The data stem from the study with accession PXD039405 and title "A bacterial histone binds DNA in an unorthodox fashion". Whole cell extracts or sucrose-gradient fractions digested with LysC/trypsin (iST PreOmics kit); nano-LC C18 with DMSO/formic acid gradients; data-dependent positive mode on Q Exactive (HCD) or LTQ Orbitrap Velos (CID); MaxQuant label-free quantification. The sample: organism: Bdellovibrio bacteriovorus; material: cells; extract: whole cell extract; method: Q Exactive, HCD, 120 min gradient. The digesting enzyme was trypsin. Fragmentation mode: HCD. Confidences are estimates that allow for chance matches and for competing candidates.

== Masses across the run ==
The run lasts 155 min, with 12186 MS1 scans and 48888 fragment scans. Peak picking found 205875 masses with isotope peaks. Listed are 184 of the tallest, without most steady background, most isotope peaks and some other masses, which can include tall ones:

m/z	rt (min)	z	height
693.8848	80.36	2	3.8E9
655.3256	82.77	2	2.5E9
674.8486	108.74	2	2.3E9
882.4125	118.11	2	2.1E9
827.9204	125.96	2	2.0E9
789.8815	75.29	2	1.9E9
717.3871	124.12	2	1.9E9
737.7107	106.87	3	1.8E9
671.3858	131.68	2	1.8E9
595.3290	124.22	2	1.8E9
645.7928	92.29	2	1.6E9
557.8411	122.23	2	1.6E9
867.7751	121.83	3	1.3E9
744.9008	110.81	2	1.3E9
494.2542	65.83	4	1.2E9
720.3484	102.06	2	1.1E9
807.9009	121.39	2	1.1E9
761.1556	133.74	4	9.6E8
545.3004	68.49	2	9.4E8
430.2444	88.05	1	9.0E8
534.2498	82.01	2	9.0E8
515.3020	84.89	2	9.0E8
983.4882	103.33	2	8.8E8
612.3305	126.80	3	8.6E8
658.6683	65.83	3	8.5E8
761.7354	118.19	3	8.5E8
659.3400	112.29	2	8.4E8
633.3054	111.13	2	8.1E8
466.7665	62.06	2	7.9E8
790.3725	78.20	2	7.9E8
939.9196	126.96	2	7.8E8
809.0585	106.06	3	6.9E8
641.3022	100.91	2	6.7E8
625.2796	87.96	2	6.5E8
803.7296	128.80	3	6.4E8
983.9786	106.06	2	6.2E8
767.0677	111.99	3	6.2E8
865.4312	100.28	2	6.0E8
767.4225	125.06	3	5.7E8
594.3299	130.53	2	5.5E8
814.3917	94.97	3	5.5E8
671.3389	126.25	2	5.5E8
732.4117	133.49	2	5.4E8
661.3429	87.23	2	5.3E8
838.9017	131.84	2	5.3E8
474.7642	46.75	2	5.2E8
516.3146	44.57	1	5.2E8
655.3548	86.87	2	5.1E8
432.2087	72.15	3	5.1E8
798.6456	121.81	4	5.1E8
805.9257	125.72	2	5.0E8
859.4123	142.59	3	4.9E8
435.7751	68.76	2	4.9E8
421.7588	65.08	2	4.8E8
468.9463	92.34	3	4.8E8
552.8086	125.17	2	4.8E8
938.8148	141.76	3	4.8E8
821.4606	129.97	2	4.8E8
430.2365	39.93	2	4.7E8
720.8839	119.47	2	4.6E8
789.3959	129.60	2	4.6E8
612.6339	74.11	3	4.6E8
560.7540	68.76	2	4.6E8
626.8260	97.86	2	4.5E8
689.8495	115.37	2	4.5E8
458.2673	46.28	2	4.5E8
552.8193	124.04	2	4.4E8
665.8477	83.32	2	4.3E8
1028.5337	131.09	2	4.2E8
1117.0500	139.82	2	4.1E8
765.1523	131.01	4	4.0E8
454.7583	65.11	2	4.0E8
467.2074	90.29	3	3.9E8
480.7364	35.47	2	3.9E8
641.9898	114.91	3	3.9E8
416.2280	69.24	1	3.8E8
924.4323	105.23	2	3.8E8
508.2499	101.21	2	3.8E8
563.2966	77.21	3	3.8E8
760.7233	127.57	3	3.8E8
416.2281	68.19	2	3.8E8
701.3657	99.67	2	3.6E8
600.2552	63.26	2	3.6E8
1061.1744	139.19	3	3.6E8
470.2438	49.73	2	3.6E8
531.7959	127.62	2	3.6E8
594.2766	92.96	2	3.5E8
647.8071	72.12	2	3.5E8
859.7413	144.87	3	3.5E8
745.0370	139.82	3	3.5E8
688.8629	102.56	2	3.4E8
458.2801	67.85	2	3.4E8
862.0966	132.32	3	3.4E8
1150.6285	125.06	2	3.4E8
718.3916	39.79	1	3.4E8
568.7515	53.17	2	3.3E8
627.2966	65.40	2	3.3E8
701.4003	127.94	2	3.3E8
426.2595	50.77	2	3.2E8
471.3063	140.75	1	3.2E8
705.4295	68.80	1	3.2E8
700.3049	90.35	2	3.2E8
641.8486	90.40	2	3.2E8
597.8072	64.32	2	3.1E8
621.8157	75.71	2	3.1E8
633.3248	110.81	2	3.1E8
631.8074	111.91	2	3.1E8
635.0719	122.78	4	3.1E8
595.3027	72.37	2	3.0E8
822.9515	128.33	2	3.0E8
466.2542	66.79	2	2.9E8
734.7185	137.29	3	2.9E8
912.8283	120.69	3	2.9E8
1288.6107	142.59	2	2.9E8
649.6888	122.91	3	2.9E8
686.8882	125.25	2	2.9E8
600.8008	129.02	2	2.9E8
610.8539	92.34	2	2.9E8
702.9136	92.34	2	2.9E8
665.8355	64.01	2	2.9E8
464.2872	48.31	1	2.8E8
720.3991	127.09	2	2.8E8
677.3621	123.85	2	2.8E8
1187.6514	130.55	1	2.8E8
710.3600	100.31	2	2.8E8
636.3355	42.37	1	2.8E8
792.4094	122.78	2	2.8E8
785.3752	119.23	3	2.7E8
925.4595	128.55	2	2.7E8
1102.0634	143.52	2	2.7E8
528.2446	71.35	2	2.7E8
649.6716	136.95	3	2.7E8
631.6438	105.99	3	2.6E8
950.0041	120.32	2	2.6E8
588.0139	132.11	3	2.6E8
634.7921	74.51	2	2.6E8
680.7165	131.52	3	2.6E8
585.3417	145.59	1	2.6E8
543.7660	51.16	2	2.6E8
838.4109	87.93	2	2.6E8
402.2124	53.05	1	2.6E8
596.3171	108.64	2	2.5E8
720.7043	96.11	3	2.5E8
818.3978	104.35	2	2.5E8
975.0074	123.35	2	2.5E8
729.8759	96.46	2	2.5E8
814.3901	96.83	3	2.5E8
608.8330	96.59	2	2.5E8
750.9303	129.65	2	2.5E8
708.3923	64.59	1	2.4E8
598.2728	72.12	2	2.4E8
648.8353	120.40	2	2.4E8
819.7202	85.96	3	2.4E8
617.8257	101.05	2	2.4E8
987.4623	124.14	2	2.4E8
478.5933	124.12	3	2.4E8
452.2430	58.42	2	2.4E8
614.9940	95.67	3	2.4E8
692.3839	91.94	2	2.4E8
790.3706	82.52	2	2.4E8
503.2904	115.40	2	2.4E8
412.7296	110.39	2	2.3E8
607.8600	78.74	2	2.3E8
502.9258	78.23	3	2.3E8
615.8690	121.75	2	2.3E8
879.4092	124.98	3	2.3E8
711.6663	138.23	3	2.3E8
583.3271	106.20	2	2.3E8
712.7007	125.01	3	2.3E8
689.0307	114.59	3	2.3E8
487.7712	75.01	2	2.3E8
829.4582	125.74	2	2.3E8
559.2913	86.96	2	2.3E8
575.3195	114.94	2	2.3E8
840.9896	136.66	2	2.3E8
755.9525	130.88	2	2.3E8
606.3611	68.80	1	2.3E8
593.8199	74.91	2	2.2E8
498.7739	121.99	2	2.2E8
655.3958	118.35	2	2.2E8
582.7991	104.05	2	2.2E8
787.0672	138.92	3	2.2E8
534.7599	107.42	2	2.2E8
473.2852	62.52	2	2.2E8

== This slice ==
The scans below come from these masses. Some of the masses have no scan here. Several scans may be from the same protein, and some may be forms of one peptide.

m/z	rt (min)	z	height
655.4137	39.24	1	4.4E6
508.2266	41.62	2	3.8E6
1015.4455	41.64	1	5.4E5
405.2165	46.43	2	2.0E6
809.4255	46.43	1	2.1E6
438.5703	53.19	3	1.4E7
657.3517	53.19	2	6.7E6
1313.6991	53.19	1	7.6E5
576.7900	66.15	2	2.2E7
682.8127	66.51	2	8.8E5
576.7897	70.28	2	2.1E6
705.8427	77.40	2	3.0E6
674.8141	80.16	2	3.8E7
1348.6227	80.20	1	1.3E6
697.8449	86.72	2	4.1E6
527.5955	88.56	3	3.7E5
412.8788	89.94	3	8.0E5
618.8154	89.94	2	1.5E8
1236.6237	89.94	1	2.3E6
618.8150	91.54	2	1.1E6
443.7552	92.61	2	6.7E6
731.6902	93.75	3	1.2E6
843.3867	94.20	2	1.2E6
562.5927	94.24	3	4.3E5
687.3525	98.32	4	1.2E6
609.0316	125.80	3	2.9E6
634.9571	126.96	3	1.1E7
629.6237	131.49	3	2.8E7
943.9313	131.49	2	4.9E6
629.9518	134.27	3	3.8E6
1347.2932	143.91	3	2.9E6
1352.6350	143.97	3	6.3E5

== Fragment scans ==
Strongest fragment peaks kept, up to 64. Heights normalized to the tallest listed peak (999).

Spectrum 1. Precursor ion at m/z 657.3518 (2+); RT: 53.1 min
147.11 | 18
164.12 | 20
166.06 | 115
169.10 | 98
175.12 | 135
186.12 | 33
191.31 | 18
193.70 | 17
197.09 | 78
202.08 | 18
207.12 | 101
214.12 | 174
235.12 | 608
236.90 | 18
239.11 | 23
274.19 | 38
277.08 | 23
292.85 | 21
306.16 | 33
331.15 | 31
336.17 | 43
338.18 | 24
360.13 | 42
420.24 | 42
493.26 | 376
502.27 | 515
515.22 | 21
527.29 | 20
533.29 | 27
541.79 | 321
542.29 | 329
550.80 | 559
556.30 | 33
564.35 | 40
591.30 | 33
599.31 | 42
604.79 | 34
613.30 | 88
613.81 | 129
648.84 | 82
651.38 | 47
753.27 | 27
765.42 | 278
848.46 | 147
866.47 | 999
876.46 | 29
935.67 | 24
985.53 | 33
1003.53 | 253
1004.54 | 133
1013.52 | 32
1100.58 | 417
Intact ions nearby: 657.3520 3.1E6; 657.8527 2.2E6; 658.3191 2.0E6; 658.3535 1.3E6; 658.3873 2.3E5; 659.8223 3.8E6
Peak annotations: {"175.12": "y(1)", "186.12": "a(2)", "197.09": "b(2)-NH3", "202.08": "int(NS)", "207.12": "int(PH-CO)", "214.12": "b(2)", "235.12": "int(PH)", "239.11": "int(HT)", "336.17": "int(PHT)", "338.18": "y(2)", "493.26": "y(8)-H2O 2+", "502.27": "y(8) 2+", "541.79": "y(9)-H2O 2+", "542.29": "y(9)-H2O 2+ isotope", "550.80": "y(9) 2+", "564.35": "y(4)", "599.31": "y(10)-NH3 2+", "648.84": "parent-NH3 2+", "651.38": "y(5)", "765.42": "y(6)", "848.46": "y(7)-H2O", "866.47": "y(7)", "985.53": "y(8)-H2O", "1003.53": "y(8)", "1100.58": "y(9)"}
Sequence: VNPHTNSLIYR
Assignment confidence: high, 99%
Protein: Citrate synthase (cit, Q6MK98)

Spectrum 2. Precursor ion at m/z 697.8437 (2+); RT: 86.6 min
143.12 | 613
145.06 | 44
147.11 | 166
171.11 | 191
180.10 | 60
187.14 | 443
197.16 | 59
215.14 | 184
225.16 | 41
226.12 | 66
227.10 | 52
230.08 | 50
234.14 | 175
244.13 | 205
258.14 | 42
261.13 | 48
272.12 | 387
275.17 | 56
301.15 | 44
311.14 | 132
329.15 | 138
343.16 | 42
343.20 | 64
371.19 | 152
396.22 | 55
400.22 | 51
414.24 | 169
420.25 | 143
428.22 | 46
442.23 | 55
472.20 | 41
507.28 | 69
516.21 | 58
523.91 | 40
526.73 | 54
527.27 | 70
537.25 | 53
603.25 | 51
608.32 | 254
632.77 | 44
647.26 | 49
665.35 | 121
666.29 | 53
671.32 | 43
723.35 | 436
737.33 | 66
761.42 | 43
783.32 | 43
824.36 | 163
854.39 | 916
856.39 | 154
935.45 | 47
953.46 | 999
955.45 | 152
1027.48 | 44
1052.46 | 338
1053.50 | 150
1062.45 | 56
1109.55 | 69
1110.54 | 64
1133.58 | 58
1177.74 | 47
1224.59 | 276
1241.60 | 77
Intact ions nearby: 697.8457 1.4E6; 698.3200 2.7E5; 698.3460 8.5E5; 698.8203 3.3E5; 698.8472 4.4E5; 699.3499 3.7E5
Peak annotations: {"143.12": "a(2)", "147.11": "y(1)", "171.11": "b(2)", "234.14": "y(2)", "258.14": "a(3)", "272.12": "int(DGV)", "343.16": "b(4)", "371.19": "int(DGVV)", "414.24": "a(5)", "420.25": "y(4)", "442.23": "b(5)", "507.28": "y(5)", "608.32": "y(6)", "723.35": "y(7)", "854.39": "y(8)", "935.45": "y(9)-H2O", "953.46": "y(9)", "1109.55": "y(11)", "1224.59": "y(12)"}
Sequence: GLDGVVMDTSSVSK
Assignment confidence: high, 99%
Protein: Citrate synthase (cit, Q6MK98)

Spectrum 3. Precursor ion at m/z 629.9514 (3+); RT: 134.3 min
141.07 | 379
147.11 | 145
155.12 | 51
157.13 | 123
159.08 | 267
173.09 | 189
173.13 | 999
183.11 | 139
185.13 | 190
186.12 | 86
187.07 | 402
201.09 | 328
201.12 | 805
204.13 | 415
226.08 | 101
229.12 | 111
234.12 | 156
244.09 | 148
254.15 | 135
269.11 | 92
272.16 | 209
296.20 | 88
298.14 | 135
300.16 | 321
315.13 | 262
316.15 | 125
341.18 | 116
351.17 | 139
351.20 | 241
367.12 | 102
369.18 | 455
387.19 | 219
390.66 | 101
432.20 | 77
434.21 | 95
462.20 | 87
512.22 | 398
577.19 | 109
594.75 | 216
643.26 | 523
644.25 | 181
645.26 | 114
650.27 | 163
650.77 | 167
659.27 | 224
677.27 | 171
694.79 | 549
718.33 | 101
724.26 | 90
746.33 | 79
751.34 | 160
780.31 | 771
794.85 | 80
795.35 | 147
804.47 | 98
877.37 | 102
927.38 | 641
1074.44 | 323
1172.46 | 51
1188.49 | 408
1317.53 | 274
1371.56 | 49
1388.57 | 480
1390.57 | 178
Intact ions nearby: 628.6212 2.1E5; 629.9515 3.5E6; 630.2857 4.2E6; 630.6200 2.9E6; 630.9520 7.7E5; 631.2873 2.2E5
Peak annotations: -
Sequence: unidentified

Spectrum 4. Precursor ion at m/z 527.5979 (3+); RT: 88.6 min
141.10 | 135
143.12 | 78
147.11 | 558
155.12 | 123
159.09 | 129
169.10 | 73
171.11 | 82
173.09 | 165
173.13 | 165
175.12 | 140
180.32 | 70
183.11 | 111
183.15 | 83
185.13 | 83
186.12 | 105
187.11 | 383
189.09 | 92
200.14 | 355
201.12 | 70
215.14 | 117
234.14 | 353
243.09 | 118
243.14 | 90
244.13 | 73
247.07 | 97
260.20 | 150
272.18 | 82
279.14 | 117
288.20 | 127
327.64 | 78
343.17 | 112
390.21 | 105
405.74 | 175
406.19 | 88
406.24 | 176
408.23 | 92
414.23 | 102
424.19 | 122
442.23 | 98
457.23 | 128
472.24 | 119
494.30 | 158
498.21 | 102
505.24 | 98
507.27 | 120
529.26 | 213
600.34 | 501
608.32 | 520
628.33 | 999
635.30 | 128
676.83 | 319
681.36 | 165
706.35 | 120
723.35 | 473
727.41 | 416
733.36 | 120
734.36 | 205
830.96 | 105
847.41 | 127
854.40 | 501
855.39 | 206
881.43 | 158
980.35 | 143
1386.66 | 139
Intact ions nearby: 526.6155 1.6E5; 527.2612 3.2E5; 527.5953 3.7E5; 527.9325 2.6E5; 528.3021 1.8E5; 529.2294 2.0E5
Relative to scan 2, the neutral mass is about 186.10 Da heavier. The peaks in common include scan 2's y(1), y(2), y(5), y(6), y(7) and y(8). Moved by the same mass: scan 2's b(4) to 529.26 (b(5) here), b(5) to 628.33 (b(6) here).
Peak annotations: {"147.11": "y(1)", "234.14": "y(2)", "244.13": "b(2)", "472.24": "b(4)", "507.27": "y(5)", "529.26": "b(5)", "600.34": "a(6)", "608.32": "y(6)", "628.33": "b(6)", "723.35": "y(7)", "727.41": "b(7)", "854.40": "y(8)"}
Sequence: K(cm)GLDGVVMDTSSVSK
Assignment confidence: medium, 75%
Protein: Citrate synthase (cit, Q6MK98), if the peptide is right

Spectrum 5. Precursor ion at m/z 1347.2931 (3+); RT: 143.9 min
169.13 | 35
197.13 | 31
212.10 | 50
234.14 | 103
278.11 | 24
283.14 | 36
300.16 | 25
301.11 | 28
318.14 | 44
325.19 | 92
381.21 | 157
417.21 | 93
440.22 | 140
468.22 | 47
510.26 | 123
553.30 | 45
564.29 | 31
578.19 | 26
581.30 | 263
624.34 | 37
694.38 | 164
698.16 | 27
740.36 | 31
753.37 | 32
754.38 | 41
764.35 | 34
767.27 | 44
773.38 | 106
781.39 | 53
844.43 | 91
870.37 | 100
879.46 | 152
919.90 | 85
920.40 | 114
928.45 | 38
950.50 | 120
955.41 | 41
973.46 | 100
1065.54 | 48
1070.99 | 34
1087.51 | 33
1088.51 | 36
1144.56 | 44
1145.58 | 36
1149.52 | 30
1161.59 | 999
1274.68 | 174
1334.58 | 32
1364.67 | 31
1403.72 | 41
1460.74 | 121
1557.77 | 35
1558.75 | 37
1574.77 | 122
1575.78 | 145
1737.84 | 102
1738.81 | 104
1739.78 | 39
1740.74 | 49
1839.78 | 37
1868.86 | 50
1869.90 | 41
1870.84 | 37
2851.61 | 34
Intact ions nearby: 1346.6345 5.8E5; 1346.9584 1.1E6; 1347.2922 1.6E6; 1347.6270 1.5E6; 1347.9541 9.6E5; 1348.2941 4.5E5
Peak annotations: {"169.13": "int(PV-CO)", "197.13": "int(PV)", "212.10": "int(PN)", "234.14": "y(2)", "278.11": "int(YN)", "283.14": "int(PNA)", "300.16": "int(DLA)", "301.11": "int(NGE)", "318.14": "b(3)", "325.19": "int(PVQ)", "381.21": "y(3)", "417.21": "b(4)", "440.22": "int(PVQD)", "468.22": "int(PNAGQ)", "510.26": "y(4)", "553.30": "int(PVQDL)", "581.30": "y(5)", "624.34": "int(PVQDLA)", "694.38": "y(6)", "773.38": "b(7)", "844.43": "b(8)", "879.46": "y(8)", "950.50": "y(9)", "973.46": "b(9)", "1087.51": "b(10)", "1088.51": "b(10) isotope", "1144.56": "y(11)-NH3", "1161.59": "y(11)", "1274.68": "y(12)", "1334.58": "b(12)", "1403.72": "y(13)", "1460.74": "y(14)", "1557.77": "y(15)-NH3", "1574.77": "y(15)", "1575.78": "y(15) isotope", "1737.84": "y(16)", "1738.81": "y(31)-NH3 2+", "1868.86": "y(17)"}
Sequence: GYPVQDLAENC(cam)SFEEVAFLMYNGELPNAGQLAEFSK isolated at M+2
Assignment confidence: fairly high, 90%
Lower-ranked matches: GYPVQDLAENC(cam)SFEEVAFLMYN(deam)GELPNAGQLAEFSK isolated at M+1 (very low, 5%)
Deamidation and a 13C precursor both add about 1 Da.
Protein: Citrate synthase (cit, Q6MK98)

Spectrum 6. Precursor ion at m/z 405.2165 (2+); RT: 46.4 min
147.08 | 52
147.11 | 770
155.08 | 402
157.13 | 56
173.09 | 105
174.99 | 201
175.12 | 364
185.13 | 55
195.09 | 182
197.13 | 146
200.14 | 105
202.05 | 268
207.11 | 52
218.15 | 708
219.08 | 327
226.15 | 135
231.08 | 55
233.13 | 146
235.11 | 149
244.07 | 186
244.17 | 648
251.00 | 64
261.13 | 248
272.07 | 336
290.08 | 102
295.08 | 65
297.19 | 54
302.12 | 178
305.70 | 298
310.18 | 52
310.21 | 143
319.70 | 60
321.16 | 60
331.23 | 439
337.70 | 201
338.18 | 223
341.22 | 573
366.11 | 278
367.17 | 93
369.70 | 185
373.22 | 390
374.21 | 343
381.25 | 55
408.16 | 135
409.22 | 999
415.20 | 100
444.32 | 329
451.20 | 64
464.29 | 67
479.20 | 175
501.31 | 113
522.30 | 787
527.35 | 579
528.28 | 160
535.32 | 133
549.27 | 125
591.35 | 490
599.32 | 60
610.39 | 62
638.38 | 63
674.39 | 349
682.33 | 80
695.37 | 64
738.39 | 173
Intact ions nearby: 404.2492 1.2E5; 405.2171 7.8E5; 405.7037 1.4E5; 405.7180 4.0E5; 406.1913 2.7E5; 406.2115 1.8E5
Peak annotations: {"147.11": "y(1)", "155.08": "b(2)-CH4SO", "200.14": "y(2)-H2O", "218.15": "y(2)", "219.08": "b(2)", "302.12": "b(3)-CH4SO", "331.23": "y(3)", "337.70": "y(6)-CH4SO 2+", "366.11": "b(3)", "369.70": "y(6) 2+", "373.22": "parent-CH4SO 2+", "374.21": "int(M(ox)LL)", "408.16": "int(M(ox)M(ox)L)", "415.20": "b(4)-CH4SO", "444.32": "y(4)", "451.20": "a(4)", "479.20": "b(4)", "527.35": "y(5)-CH4SO", "528.28": "b(5)-CH4SO", "591.35": "y(5)", "599.32": "b(6)-CH4SO", "674.39": "y(6)-CH4SO", "738.39": "y(6)"}
Sequence: AM(ox)M(ox)LLAK
Assignment confidence: high, 99%
Protein: Citrate synthase (cit, Q6MK98)

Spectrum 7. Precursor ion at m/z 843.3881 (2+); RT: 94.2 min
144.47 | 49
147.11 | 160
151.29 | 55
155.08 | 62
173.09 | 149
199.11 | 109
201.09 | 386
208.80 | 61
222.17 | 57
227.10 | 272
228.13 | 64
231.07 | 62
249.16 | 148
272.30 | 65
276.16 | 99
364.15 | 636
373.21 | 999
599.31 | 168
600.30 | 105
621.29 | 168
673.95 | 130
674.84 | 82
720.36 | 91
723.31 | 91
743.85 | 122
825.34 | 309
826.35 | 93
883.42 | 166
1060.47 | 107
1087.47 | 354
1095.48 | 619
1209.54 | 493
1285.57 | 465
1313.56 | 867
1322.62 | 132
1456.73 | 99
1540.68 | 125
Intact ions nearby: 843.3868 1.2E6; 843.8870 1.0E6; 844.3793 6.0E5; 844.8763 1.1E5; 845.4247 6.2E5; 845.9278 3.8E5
Peak annotations: {"147.11": "y(1)", "173.09": "a(2)", "199.11": "int(PE-CO)", "201.09": "b(2)", "227.10": "int(PE)", "228.13": "int(IN)", "276.16": "y(2)", "364.15": "b(3)", "373.21": "y(3)", "621.29": "y(5)", "720.36": "y(6)", "883.42": "y(7)", "1095.48": "y(9)", "1209.54": "y(10)", "1285.57": "a(11)", "1313.56": "b(11)", "1322.62": "y(11)"}
Sequence: AEYINPDYVPEPEK, carrying a sodium ion in place of a proton (+21.982 Da) at an undetermined site
Assignment confidence: fairly high, 90%
Protein: Citrate synthase (cit, Q6MK98)

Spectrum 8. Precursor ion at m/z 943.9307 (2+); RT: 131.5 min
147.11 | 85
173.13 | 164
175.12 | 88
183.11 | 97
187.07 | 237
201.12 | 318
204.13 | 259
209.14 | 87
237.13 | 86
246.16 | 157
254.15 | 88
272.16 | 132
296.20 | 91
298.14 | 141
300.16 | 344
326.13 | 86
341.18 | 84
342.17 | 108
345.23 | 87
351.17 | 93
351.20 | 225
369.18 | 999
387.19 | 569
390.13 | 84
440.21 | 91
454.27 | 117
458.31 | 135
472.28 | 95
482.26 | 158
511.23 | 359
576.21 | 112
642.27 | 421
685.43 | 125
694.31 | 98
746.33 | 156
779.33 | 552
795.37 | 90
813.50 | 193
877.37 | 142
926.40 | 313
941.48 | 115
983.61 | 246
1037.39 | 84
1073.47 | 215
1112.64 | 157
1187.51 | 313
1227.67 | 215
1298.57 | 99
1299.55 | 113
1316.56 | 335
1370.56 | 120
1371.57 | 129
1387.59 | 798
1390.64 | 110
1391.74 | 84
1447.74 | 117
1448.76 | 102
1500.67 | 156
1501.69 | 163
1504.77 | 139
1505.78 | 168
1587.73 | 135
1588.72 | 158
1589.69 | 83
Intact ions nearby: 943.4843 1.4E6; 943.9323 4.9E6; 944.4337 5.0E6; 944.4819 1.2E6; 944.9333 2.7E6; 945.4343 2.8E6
Peak annotations: {"147.11": "y(1)", "173.13": "int(LS-CO)", "183.11": "int(LS-H2O)", "187.07": "b(2)", "201.12": "int(LS)", "204.13": "y(2)", "272.16": "a(3)", "300.16": "b(3)", "351.20": "y(3)", "369.18": "b(4)-H2O", "387.19": "b(4)", "482.26": "b(5)-H2O", "511.23": "y(4)", "576.21": "int(FHMC(cam))", "642.27": "y(5)", "694.31": "y(11) 2+", "779.33": "y(6)", "926.40": "y(7)", "1073.47": "y(8)", "1187.51": "y(9)", "1316.56": "y(10)", "1370.56": "y(11)-NH3", "1371.57": "y(11)-NH3 isotope", "1387.59": "y(11)", "1500.67": "y(12)"}
Sequence: ADLSIAENFFHMC(cam)FGK
Assignment confidence: high, 99%
Protein: Citrate synthase (cit, Q6MK98)
Another precursor seems to contribute: FSFGGYDEGIQNILVAR [z=2] - y(1) 175.12, y(2) 246.16, y(3) 345.23, y(4) 458.31, y(6) 685.43, y(7) 813.50, y(9) 983.61, y(10) 1112.64, y(11) 1227.67, y(14) 1504.77

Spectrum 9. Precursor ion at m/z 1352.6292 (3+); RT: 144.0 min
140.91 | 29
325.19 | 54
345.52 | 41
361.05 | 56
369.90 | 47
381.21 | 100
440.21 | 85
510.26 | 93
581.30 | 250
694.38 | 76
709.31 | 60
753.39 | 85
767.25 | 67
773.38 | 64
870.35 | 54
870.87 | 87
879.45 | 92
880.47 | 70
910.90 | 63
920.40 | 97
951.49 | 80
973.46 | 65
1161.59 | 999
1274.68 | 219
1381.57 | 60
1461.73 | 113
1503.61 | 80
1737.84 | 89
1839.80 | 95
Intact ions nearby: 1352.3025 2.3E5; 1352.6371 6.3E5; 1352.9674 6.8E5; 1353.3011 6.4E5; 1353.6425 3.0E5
Peak annotations: {"325.19": "int(PVQ)", "381.21": "y(3)", "440.21": "int(PVQD)", "510.26": "y(4)", "581.30": "y(5)", "694.38": "y(6)", "773.38": "b(7)", "879.45": "y(8)", "973.46": "b(9)", "1161.59": "y(11)", "1274.68": "y(12)", "1737.84": "y(16)"}
Sequence: GYPVQDLAENC(cam)SFEEVAFLM(ox)YNGELPNAGQLAEFSK isolated at M+2
Assignment confidence: fairly high, 85%
Protein: Citrate synthase (cit, Q6MK98)

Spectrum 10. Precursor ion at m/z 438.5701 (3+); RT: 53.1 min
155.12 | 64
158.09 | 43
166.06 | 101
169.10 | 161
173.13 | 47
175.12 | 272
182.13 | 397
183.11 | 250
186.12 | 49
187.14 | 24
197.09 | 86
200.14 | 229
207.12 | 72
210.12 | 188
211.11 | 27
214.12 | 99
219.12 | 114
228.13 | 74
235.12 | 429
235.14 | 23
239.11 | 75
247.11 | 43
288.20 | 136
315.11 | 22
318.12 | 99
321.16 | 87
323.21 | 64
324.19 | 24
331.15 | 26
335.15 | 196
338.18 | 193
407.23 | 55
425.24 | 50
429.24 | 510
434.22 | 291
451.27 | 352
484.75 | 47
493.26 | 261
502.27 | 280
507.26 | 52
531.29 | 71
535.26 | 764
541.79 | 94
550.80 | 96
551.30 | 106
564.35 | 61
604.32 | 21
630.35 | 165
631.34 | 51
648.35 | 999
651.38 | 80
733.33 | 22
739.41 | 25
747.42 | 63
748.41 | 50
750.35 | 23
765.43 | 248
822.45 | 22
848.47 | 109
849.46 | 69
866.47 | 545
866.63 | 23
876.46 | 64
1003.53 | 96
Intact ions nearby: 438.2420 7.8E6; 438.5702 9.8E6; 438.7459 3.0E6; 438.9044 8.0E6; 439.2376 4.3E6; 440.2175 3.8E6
The same neutral mass as scan 1, in a different charge state and at about the same time. The peaks in common include scan 1's y(2), y(4), y(5), y(6), y(7), y(8), y(8) 2+ and y(9) 2+.
Peak annotations: {"158.09": "y(1)-NH3", "175.12": "y(1)", "186.12": "a(2)", "197.09": "b(2)-NH3", "214.12": "b(2)", "321.16": "y(2)-NH3", "338.18": "y(2)", "451.27": "y(3)", "493.26": "y(8)-H2O 2+", "502.27": "y(8) 2+", "541.79": "y(9)-H2O 2+", "550.80": "y(9) 2+", "551.30": "y(9) 2+ isotope", "564.35": "y(4)", "651.38": "y(5)", "747.42": "y(6)-H2O", "750.35": "b(7)", "765.43": "y(6)", "848.47": "y(7)-H2O", "866.47": "y(7)", "1003.53": "y(8)"}
Sequence: VNPHTNSLIYR
Assignment confidence: high, 99%
Protein: Citrate synthase (cit, Q6MK98)

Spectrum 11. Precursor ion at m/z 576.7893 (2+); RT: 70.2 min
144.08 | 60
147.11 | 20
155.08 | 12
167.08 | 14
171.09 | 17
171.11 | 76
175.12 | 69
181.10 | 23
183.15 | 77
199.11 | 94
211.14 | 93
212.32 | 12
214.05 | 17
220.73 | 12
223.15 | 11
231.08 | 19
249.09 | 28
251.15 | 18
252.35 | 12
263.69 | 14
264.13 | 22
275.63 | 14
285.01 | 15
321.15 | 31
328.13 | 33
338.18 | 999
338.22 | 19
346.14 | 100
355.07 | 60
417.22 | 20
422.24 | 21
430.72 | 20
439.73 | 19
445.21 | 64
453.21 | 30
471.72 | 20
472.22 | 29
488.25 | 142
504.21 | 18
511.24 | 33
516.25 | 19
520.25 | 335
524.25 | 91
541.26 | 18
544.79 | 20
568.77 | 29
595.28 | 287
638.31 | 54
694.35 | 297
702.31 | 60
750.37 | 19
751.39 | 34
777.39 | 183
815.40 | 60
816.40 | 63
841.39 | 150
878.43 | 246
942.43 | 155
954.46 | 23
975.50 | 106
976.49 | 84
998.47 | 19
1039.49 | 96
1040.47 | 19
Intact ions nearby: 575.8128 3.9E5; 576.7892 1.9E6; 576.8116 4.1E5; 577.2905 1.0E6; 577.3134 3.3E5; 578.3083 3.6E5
Peak annotations: {"171.11": "int(VA)", "175.12": "y(1)", "181.10": "int(PT-H2O)", "183.15": "a(2)", "199.11": "int(PT)", "211.14": "b(2)", "231.08": "int(TM(ox)-H2O)", "249.09": "int(TM(ox))", "321.15": "y(2)-NH3", "328.13": "int(PTM(ox)-H2O)", "338.18": "y(2)", "346.14": "int(PTM(ox))", "445.21": "int(PTM(ox)V)", "453.21": "y(3)", "471.72": "y(8) 2+", "488.25": "y(9)-CH4SO 2+", "511.24": "y(9)-H2O 2+", "516.25": "int(PTM(ox)VA)", "520.25": "y(9) 2+", "524.25": "y(4)", "544.79": "parent-CH4SO 2+", "595.28": "y(5)", "694.35": "y(6)", "777.39": "y(7)-CH4SO", "815.40": "b(8)", "816.40": "b(8) isotope", "841.39": "y(7)", "878.43": "y(8)-CH4SO", "942.43": "y(8)", "1039.49": "y(9)"}
Sequence: IPTM(ox)VAADYR
Assignment confidence: high, 99%
Protein: Citrate synthase (cit, Q6MK98)

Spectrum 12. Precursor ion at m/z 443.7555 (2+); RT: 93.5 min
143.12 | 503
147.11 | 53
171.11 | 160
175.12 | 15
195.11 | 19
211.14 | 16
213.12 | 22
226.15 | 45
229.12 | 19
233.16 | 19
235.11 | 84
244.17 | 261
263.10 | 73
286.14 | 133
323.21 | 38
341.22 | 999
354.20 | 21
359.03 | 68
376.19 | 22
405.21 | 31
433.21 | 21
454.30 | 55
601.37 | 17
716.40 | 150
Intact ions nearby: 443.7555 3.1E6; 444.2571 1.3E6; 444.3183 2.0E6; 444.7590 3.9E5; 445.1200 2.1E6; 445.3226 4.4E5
Peak annotations: {"143.12": "a(2)", "147.11": "y(1)", "171.11": "b(2)", "195.11": "int(PP)", "211.14": "int(IP)", "226.15": "y(2)-H2O", "229.12": "int(LD)", "235.11": "int(DF-CO)", "244.17": "y(2)", "263.10": "int(DF)", "286.14": "b(3)", "323.21": "y(3)-H2O", "341.22": "y(3)", "376.19": "int(LDF)", "405.21": "a(4)", "433.21": "b(4)", "454.30": "y(4)", "601.37": "y(5)", "716.40": "y(6)"}
Sequence: GLDFIPPK
Assignment confidence: high, 99%
Protein: Citrate synthase (cit, Q6MK98)

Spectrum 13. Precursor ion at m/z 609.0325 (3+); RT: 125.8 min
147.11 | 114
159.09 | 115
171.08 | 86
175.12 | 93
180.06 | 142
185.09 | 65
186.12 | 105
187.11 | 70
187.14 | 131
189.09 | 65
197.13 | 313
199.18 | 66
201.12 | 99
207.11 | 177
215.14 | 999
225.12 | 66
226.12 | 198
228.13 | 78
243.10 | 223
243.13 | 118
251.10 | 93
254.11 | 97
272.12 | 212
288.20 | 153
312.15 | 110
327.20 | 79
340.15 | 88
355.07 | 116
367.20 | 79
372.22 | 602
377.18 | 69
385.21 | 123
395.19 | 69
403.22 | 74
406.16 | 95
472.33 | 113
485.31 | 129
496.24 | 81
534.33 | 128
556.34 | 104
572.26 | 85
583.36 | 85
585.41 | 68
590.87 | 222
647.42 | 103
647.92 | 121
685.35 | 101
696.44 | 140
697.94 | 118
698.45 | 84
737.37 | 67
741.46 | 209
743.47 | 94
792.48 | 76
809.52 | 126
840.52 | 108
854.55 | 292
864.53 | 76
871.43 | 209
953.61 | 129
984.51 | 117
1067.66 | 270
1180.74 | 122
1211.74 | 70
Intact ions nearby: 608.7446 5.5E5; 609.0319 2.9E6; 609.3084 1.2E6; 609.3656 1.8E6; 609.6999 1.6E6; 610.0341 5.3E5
Peak annotations: {"147.11": "y(1)", "171.08": "int(ST-H2O)", "189.09": "int(ST)", "201.12": "int(IS)", "215.14": "a(2)", "225.12": "b(2)-H2O", "226.12": "int(PQ)", "228.13": "int(LN)", "243.13": "b(2)", "312.15": "b(3)-H2O", "327.20": "int(LNV)", "372.22": "y(3)", "403.22": "int(ISTT)", "485.31": "y(4)", "534.33": "y(9) 2+", "556.34": "y(5)", "590.87": "y(10) 2+", "647.42": "y(11) 2+", "647.92": "y(11) 2+ isotope", "697.94": "y(12) 2+", "741.46": "y(6)", "854.55": "y(7)", "953.61": "y(8)", "1067.66": "y(9)", "1180.74": "y(10)"}
Sequence: EISTTLLNVIK(cam)ALPQK
Assignment confidence: fairly high, 90%
Protein: Citrate synthase (cit, Q6MK98)

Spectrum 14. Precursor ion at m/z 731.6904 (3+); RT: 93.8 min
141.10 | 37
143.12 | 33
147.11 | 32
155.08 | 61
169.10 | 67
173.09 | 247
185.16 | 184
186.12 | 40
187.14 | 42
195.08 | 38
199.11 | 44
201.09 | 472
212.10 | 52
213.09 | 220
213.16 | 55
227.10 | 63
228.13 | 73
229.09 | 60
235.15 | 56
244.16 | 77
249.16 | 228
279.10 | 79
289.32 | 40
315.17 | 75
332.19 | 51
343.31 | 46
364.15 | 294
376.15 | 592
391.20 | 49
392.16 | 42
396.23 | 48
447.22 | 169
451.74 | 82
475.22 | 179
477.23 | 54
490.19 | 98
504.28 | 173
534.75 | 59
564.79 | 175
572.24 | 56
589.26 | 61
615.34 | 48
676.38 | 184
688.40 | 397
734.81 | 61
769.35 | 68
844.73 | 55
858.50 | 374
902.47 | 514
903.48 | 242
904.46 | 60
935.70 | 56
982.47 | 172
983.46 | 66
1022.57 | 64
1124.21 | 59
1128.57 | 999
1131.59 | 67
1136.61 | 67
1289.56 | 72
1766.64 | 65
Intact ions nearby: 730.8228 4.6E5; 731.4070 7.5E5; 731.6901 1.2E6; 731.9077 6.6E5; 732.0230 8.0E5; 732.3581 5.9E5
Peak annotations: {"147.11": "y(1)", "173.09": "a(2)", "201.09": "b(2)", "364.15": "b(3)", "376.15": "int(PDY)", "391.20": "int(YIN)", "451.74": "y(7) 2+", "475.22": "int(PDYV)", "477.23": "b(4)", "490.19": "int(NPDY)", "564.79": "y(9) 2+", "676.38": "y(5)", "769.35": "int(PEPEK(cam)M)", "902.47": "y(7)", "1128.57": "y(9)"}
Sequence: AEYINPDYVPEPEK(cam)MNVK
Assignment confidence: very low, 35%
Protein: Citrate synthase (cit, Q6MK98), if the peptide is right

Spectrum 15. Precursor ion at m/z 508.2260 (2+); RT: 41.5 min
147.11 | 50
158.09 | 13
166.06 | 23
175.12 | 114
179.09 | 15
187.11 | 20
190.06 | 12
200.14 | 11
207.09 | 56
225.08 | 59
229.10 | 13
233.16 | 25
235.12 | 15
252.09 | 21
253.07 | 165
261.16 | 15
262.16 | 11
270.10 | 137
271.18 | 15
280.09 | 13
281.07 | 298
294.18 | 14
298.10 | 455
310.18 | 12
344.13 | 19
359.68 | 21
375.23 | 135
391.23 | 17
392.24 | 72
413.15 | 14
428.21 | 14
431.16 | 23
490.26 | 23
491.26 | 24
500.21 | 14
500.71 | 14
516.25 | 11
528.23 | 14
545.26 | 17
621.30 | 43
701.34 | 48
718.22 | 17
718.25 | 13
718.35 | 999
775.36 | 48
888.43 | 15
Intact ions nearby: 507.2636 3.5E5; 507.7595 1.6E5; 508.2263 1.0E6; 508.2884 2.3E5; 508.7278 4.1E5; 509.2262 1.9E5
Peak annotations: {"158.09": "y(1)-NH3", "175.12": "y(1)", "229.10": "int(PM)", "235.12": "int(HP)", "270.10": "a(2)", "271.18": "y(2)-NH3", "280.09": "b(2)-H2O", "298.10": "b(2)", "344.13": "int(PMD)", "359.68": "y(6) 2+", "375.23": "y(3)", "428.21": "y(7) 2+", "431.16": "int(PMDS)", "490.26": "y(4)", "621.30": "y(5)", "718.35": "y(6)"}
Sequence: C(cam)HPMDSIR
Assignment confidence: high, 99%
Protein: Citrate synthase (cit, Q6MK98)

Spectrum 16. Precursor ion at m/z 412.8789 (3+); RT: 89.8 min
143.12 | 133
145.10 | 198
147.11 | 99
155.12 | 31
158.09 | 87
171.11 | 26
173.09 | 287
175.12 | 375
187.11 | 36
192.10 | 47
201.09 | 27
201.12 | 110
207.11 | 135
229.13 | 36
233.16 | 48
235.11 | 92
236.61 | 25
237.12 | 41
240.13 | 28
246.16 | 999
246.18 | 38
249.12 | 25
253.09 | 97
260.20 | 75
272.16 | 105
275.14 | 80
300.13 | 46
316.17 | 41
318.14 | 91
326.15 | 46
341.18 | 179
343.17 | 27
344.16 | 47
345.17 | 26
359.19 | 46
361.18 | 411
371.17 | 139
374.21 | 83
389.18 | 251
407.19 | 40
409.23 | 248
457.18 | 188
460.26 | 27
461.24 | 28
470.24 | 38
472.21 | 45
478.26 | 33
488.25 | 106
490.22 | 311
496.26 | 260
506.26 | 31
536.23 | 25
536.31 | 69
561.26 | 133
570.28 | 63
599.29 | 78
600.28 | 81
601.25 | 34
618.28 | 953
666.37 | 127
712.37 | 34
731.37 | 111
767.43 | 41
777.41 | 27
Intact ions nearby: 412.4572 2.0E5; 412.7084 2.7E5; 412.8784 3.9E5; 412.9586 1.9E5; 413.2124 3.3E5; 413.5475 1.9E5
Peak annotations: {"143.12": "int(AV-CO)", "145.10": "a(2)", "158.09": "y(1)-NH3", "171.11": "int(AV)", "173.09": "b(2)", "175.12": "y(1)", "187.11": "int(VS)", "201.09": "int(AE)", "207.11": "int(SF-CO)", "229.13": "y(2)-NH3", "235.11": "int(SF)", "236.61": "y(4)-H2O 2+", "246.16": "y(2)", "272.16": "b(3)", "341.18": "b(4)-H2O", "344.16": "y(3)-NH3", "359.19": "b(4)", "361.18": "y(3)", "472.21": "y(4)-H2O", "478.26": "a(5)", "488.25": "b(5)-H2O", "490.22": "y(4)", "506.26": "b(5)", "561.26": "y(5)", "601.25": "y(6)-NH3", "618.28": "y(6)", "731.37": "y(7)"}
Sequence: TAVSFLGAEDAR
Assignment confidence: high, 99%
Protein: Citrate synthase (cit, Q6MK98)

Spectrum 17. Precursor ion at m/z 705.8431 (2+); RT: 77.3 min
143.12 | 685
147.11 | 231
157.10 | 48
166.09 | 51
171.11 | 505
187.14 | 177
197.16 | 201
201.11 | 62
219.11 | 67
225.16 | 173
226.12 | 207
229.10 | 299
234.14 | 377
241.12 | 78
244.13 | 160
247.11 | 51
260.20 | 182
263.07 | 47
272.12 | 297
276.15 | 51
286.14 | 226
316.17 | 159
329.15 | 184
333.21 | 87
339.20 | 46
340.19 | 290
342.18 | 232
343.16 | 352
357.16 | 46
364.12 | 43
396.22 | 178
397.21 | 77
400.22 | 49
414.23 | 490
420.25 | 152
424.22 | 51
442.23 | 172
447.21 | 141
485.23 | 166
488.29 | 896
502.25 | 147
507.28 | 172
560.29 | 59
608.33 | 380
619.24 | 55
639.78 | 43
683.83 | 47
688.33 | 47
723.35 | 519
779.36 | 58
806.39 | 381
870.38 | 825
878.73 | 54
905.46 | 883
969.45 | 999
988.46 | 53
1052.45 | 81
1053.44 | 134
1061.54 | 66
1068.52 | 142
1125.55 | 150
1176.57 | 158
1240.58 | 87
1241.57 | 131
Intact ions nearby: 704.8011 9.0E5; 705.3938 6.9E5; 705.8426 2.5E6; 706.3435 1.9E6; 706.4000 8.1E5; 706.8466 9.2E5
Compared with scan 2, this peptide measures about 16.00 Da heavier. Shared peaks include scan 2's b(4), b(5), y(1), y(2), y(4), y(5), y(6) and y(7). Shifted by that mass: that scan's y(8) to 870.38, y(9) to 969.45, y(11) to 1125.55, y(12) to 1240.58.
Peak annotations: {"143.12": "a(2)", "147.11": "y(1)", "157.10": "int(GV)", "171.11": "b(2)", "234.14": "y(2)", "247.11": "int(VM(ox))", "263.07": "int(M(ox)D)", "272.12": "int(DGV)", "286.14": "b(3)", "333.21": "y(3)", "343.16": "b(4)", "364.12": "int(M(ox)DT)", "414.23": "a(5)", "420.25": "y(4)", "424.22": "b(5)-H2O", "442.23": "b(5)", "485.23": "y(9) 2+", "507.28": "y(5)", "608.33": "y(6)", "688.33": "b(7)", "723.35": "y(7)", "806.39": "y(8)-CH4SO", "870.38": "y(8)", "905.46": "y(9)-CH4SO", "969.45": "y(9)", "1061.54": "y(11)-CH4SO", "1068.52": "y(10)", "1125.55": "y(11)", "1176.57": "y(12)-CH4SO", "1240.58": "y(12)", "1241.57": "y(12) isotope"}
Sequence: GLDGVVM(ox)DTSSVSK
Assignment confidence: high, 99%
Protein: Citrate synthase (cit, Q6MK98)

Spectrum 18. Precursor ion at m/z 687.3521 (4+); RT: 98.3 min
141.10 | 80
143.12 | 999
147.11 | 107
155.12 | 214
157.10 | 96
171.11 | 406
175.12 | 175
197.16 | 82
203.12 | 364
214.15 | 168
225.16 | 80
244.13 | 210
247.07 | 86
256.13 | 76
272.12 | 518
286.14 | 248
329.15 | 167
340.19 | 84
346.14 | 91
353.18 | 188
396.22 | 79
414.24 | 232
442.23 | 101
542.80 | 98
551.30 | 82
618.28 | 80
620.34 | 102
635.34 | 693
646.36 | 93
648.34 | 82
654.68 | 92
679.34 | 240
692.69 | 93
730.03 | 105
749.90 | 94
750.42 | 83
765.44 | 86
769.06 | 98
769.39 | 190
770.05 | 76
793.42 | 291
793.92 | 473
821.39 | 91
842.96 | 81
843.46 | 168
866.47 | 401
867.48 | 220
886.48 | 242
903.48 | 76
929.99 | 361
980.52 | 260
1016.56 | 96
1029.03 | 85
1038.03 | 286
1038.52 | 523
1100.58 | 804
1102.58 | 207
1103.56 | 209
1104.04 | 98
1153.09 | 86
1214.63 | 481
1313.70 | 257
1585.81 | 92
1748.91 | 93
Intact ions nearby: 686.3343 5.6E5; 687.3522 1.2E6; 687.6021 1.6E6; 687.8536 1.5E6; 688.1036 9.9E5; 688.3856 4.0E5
Against scan 1, the neutral mass is about 1432.69 Da heavier. Recurring here: scan 1's y(1), y(6), y(7) and y(9).
Peak annotations: {"143.12": "a(2)", "157.10": "int(GV)", "171.11": "b(2)", "175.12": "y(1)", "247.07": "int(MD)", "272.12": "int(DGV)", "286.14": "b(3)", "346.14": "int(VMD)", "414.24": "a(5)", "442.23": "b(5)", "620.34": "y(16) 3+", "648.34": "y(11)-H2O 2+", "749.90": "y(12) 2+", "765.44": "y(6)", "769.06": "y(20) 3+", "769.39": "y(20) 3+ isotope", "793.42": "y(13) 2+", "793.92": "y(13) 2+ isotope", "842.96": "y(14) 2+", "866.47": "y(7)", "886.48": "y(15) 2+", "929.99": "y(16) 2+", "980.52": "y(17) 2+", "1029.03": "y(18)-H2O 2+", "1038.03": "y(18) 2+", "1038.52": "y(18) 2+ isotope", "1100.58": "y(9)", "1103.56": "y(19) 2+", "1153.09": "y(20) 2+", "1214.63": "y(10)", "1313.70": "y(11)"}
Sequence: GLDGVVMDTSSVSK(cam)VNPHTNSLIYR
Assignment confidence: fairly high, 90%
Protein: Citrate synthase (cit, Q6MK98)

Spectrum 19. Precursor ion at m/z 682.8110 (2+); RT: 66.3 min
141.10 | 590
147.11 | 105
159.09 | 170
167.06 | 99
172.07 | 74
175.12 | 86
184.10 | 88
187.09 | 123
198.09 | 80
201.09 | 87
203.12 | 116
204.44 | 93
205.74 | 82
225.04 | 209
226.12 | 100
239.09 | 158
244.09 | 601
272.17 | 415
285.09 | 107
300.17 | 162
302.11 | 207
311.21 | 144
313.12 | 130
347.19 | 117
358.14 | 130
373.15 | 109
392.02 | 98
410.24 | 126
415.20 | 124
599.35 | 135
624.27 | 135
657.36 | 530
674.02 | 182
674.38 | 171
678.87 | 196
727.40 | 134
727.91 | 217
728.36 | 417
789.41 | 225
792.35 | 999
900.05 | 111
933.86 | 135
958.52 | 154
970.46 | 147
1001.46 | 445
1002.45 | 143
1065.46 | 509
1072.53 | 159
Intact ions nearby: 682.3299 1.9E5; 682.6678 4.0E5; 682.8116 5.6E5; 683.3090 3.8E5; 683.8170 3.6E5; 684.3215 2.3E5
Peak annotations: {"147.11": "y(1)", "159.09": "imm. W", "272.17": "a(2)", "300.17": "b(2)", "373.15": "int(WDA)", "415.20": "b(3)", "624.27": "y(5)", "728.36": "y(7)-CH4SO", "792.35": "y(7)", "1001.46": "y(10)-CH4SO", "1065.46": "y(10)"}
Sequence: IWDASPATNM(ox)DK
Assignment confidence: fairly high, 90%
Protein: Citrate synthase (cit, Q6MK98)

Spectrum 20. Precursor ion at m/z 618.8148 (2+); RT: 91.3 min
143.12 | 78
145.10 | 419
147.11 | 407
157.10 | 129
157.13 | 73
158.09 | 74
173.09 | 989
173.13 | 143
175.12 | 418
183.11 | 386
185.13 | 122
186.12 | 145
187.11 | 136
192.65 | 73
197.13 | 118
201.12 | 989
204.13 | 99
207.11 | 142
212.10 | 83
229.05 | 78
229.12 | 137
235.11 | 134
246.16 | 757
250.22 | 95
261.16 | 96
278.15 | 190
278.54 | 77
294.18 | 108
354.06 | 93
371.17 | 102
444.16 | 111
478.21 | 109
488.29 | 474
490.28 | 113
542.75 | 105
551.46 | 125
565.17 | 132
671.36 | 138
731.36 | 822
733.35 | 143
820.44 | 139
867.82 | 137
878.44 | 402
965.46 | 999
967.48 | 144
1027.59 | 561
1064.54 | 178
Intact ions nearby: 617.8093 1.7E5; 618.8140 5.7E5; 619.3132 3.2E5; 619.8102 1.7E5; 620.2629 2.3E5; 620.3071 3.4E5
The same neutral mass as scan 16, at another charge. Recurring here: scan 16's b(2), y(1), y(2) and y(7).
Peak annotations: {"145.10": "a(2)", "158.09": "y(1)-NH3", "173.09": "b(2)", "175.12": "y(1)", "187.11": "int(VS)", "207.11": "int(SF-CO)", "235.11": "int(SF)", "246.16": "y(2)", "731.36": "y(7)", "878.44": "y(8)", "965.46": "y(9)", "1064.54": "y(10)"}
Sequence: TAVSFLGAEDAR
Assignment confidence: high, 99%
Protein: Citrate synthase (cit, Q6MK98)

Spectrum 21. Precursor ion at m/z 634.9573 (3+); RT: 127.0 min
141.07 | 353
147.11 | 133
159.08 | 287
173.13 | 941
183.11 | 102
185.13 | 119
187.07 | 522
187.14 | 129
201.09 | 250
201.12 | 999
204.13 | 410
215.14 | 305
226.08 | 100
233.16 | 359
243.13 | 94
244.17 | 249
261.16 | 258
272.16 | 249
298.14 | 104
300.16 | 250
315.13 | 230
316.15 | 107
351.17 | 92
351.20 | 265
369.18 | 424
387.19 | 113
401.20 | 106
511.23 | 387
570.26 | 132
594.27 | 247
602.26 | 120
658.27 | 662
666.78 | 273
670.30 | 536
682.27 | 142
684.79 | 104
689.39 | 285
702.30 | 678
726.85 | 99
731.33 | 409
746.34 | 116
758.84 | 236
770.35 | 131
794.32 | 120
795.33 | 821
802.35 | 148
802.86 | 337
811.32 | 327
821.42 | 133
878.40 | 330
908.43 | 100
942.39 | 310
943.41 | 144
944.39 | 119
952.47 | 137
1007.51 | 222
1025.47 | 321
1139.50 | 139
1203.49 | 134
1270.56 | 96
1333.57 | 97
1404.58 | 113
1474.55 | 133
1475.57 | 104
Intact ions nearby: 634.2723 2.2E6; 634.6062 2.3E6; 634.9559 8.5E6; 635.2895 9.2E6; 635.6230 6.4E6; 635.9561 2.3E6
Relative to scan 8, the neutral mass is about 16.00 Da heavier. Recurring here: scan 8's b(2), b(3), b(4), y(1), y(2), y(3) and y(4). Moved by the same mass, divided by the ion's charge: that scan's y(5) to 658.27, y(6) to 795.33, y(7) to 942.39, y(9) to 1203.49, y(11) 2+ to 702.30.
Peak annotations: {"147.11": "y(1)", "159.08": "a(2)", "187.07": "b(2)", "204.13": "y(2)", "272.16": "a(3)", "298.14": "int(DLS-H2O)", "300.16": "b(3)", "315.13": "int(AEN)", "316.15": "int(DLS)", "351.20": "y(3)", "369.18": "b(4)-H2O", "387.19": "b(4)", "401.20": "int(SIAE)", "511.23": "y(4)", "570.26": "y(9)-CH4SO 2+", "594.27": "y(5)-CH4SO", "602.26": "y(9) 2+", "658.27": "y(5)", "666.78": "y(10) 2+", "670.30": "y(11)-CH4SO 2+", "702.30": "y(11) 2+", "731.33": "y(6)-CH4SO", "758.84": "y(12) 2+", "770.35": "y(13)-CH4SO 2+", "795.33": "y(6)", "802.35": "y(13) 2+", "878.40": "y(7)-CH4SO", "942.39": "y(7)", "1025.47": "y(8)-CH4SO", "1139.50": "y(9)-CH4SO", "1203.49": "y(9)"}
Sequence: ADLSIAENFFHM(ox)C(cam)FGK
Assignment confidence: high, 99%
Protein: Citrate synthase (cit, Q6MK98)

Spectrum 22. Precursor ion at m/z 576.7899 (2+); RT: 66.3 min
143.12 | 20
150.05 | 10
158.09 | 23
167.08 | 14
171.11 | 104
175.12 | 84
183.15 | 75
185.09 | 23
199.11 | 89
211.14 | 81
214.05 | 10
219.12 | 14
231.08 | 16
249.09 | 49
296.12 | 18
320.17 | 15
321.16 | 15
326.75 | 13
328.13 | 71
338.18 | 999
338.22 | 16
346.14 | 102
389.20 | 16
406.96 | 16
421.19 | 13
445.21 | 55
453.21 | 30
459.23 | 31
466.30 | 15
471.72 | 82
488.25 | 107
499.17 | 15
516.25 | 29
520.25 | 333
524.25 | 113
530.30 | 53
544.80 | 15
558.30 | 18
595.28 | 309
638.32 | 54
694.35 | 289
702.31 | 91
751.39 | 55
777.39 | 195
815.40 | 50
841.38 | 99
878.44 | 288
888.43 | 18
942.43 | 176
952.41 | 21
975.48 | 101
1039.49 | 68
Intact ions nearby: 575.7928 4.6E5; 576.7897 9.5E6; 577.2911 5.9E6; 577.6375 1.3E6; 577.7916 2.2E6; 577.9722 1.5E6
Same precursor as scan 11, but 4 min earlier. Recurring here: scan 11's y(4), y(5), y(6), y(7), y(8), y(8) 2+, y(9) and y(9) 2+.
Peak annotations: {"143.12": "int(VA-CO)", "158.09": "y(1)-NH3", "171.11": "int(VA)", "175.12": "y(1)", "183.15": "a(2)", "199.11": "int(PT)", "211.14": "b(2)", "231.08": "int(TM(ox)-H2O)", "249.09": "int(TM(ox))", "320.17": "y(2)-H2O", "321.16": "y(2)-NH3", "328.13": "int(PTM(ox)-H2O)", "338.18": "y(2)", "346.14": "int(PTM(ox))", "389.20": "y(7)-CH4SO 2+", "421.19": "y(7) 2+", "445.21": "int(PTM(ox)V)", "453.21": "y(3)", "459.23": "b(4)", "471.72": "y(8) 2+", "488.25": "y(9)-CH4SO 2+", "516.25": "int(PTM(ox)VA)", "520.25": "y(9) 2+", "524.25": "y(4)", "558.30": "b(5)", "595.28": "y(5)", "694.35": "y(6)", "777.39": "y(7)-CH4SO", "815.40": "b(8)", "841.38": "y(7)", "878.44": "y(8)-CH4SO", "942.43": "y(8)", "975.48": "y(9)-CH4SO", "1039.49": "y(9)"}
Sequence: IPTM(ox)VAADYR
Assignment confidence: high, 99%
Protein: Citrate synthase (cit, Q6MK98)

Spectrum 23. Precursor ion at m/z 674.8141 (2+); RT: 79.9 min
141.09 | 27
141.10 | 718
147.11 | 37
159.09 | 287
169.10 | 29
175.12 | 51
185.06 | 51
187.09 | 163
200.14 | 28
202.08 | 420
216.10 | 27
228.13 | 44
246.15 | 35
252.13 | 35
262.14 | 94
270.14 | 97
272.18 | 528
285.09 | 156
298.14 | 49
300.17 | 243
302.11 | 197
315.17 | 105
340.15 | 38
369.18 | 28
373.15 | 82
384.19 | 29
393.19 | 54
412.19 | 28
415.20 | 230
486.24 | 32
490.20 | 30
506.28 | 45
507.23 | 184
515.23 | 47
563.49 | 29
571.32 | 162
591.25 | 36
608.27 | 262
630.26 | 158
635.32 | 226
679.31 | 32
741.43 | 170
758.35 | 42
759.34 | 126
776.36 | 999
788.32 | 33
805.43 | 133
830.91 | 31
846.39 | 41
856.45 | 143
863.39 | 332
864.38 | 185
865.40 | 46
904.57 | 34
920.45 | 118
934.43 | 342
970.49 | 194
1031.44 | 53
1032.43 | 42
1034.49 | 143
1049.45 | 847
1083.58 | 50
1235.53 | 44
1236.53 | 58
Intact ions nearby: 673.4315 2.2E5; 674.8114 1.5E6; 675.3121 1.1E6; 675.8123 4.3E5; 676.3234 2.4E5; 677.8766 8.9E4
Compared with scan 19, this peptide measures about 15.99 Da lighter. Recurring here: that scan's b(2), b(3) and y(1). Moved by the same mass: that scan's y(5) to 608.27, y(7) to 776.36, y(10) to 1049.45.
Peak annotations: {"141.10": "int(PA-CO)", "147.11": "y(1)", "159.09": "imm. W", "169.10": "int(PA)", "216.10": "int(TN)", "252.13": "int(PAT-H2O)", "262.14": "y(2)", "270.14": "int(PAT)", "272.18": "a(2)", "300.17": "b(2)", "302.11": "int(WD)", "384.19": "int(PATN)", "393.19": "y(3)", "415.20": "b(3)", "486.24": "b(4)", "490.20": "y(4)-NH3", "507.23": "y(4)", "515.23": "int(PATNM)", "591.25": "y(5)-NH3", "608.27": "y(5)", "630.26": "int(PATNMD)", "679.31": "y(6)", "758.35": "y(7)-H2O", "759.34": "y(7)-NH3", "776.36": "y(7)", "863.39": "y(8)", "934.43": "y(9)", "1031.44": "y(10)-H2O", "1032.43": "y(10)-NH3", "1049.45": "y(10)", "1235.53": "y(11)", "1236.53": "y(11) isotope"}
Sequence: IWDASPATNMDK
Assignment confidence: high, 99%
Protein: Citrate synthase (cit, Q6MK98)

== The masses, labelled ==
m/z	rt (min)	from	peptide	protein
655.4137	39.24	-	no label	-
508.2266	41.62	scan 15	C(cam)HPMDSIR	cit
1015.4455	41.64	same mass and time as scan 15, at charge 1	C(cam)HPMDSIR	cit
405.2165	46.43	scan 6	AM(ox)M(ox)LLAK	cit
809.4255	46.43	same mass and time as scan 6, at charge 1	AM(ox)M(ox)LLAK	cit
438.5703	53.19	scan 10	VNPHTNSLIYR	cit
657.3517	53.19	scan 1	VNPHTNSLIYR	cit
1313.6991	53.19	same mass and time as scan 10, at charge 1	VNPHTNSLIYR	cit
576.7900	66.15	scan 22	IPTM(ox)VAADYR	cit
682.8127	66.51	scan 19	IWDASPATNM(ox)DK	cit
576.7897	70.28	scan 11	IPTM(ox)VAADYR	cit
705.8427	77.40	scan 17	GLDGVVM(ox)DTSSVSK	cit
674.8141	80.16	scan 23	IWDASPATNMDK	cit
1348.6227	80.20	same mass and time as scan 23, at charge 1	IWDASPATNMDK	cit
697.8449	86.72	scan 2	GLDGVVMDTSSVSK	cit
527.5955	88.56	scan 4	K(cm)GLDGVVMDTSSVSK (uncertain)	cit, if the peptide is right
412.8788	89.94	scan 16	TAVSFLGAEDAR	cit
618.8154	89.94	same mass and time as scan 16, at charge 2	TAVSFLGAEDAR	cit
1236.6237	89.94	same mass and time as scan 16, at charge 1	TAVSFLGAEDAR	cit
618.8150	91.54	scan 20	TAVSFLGAEDAR	cit
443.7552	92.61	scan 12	GLDFIPPK	cit
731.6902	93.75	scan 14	AEYINPDYVPEPEK(cam)MNVK (only a guess)	cit, if the peptide is right
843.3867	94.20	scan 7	AEYINPDYVPEPEK and a sodium ion in place of a proton (+21.982 Da), position not fixed by the fragments	cit
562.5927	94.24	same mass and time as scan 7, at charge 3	AEYINPDYVPEPEK and a sodium ion in place of a proton (+21.982 Da), position not fixed by the fragments	cit
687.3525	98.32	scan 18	GLDGVVMDTSSVSK(cam)VNPHTNSLIYR	cit
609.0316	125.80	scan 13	EISTTLLNVIK(cam)ALPQK	cit
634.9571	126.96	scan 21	ADLSIAENFFHM(ox)C(cam)FGK	cit
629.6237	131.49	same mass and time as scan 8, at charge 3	ADLSIAENFFHMC(cam)FGK	cit
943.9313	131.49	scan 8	ADLSIAENFFHMC(cam)FGK	cit
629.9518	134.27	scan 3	no label	-
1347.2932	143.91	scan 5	GYPVQDLAENC(cam)SFEEVAFLMYNGELPNAGQLAEFSK isolated at M+2	cit
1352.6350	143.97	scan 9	GYPVQDLAENC(cam)SFEEVAFLM(ox)YNGELPNAGQLAEFSK isolated at M+2	cit

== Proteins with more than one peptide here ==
- Scans 1, 2, 5, 6, 7, 8, 9, 10, 11, 12, 13, 15, 16, 17, 18, 19, 20, 21, 22 and 23: 13 peptides of Citrate synthase (cit, Q6MK98). These scans cover residues 2-15, 21-81, 88-152 and 156-179 of its 388 residues. Scans 4 and 14 may belong here too.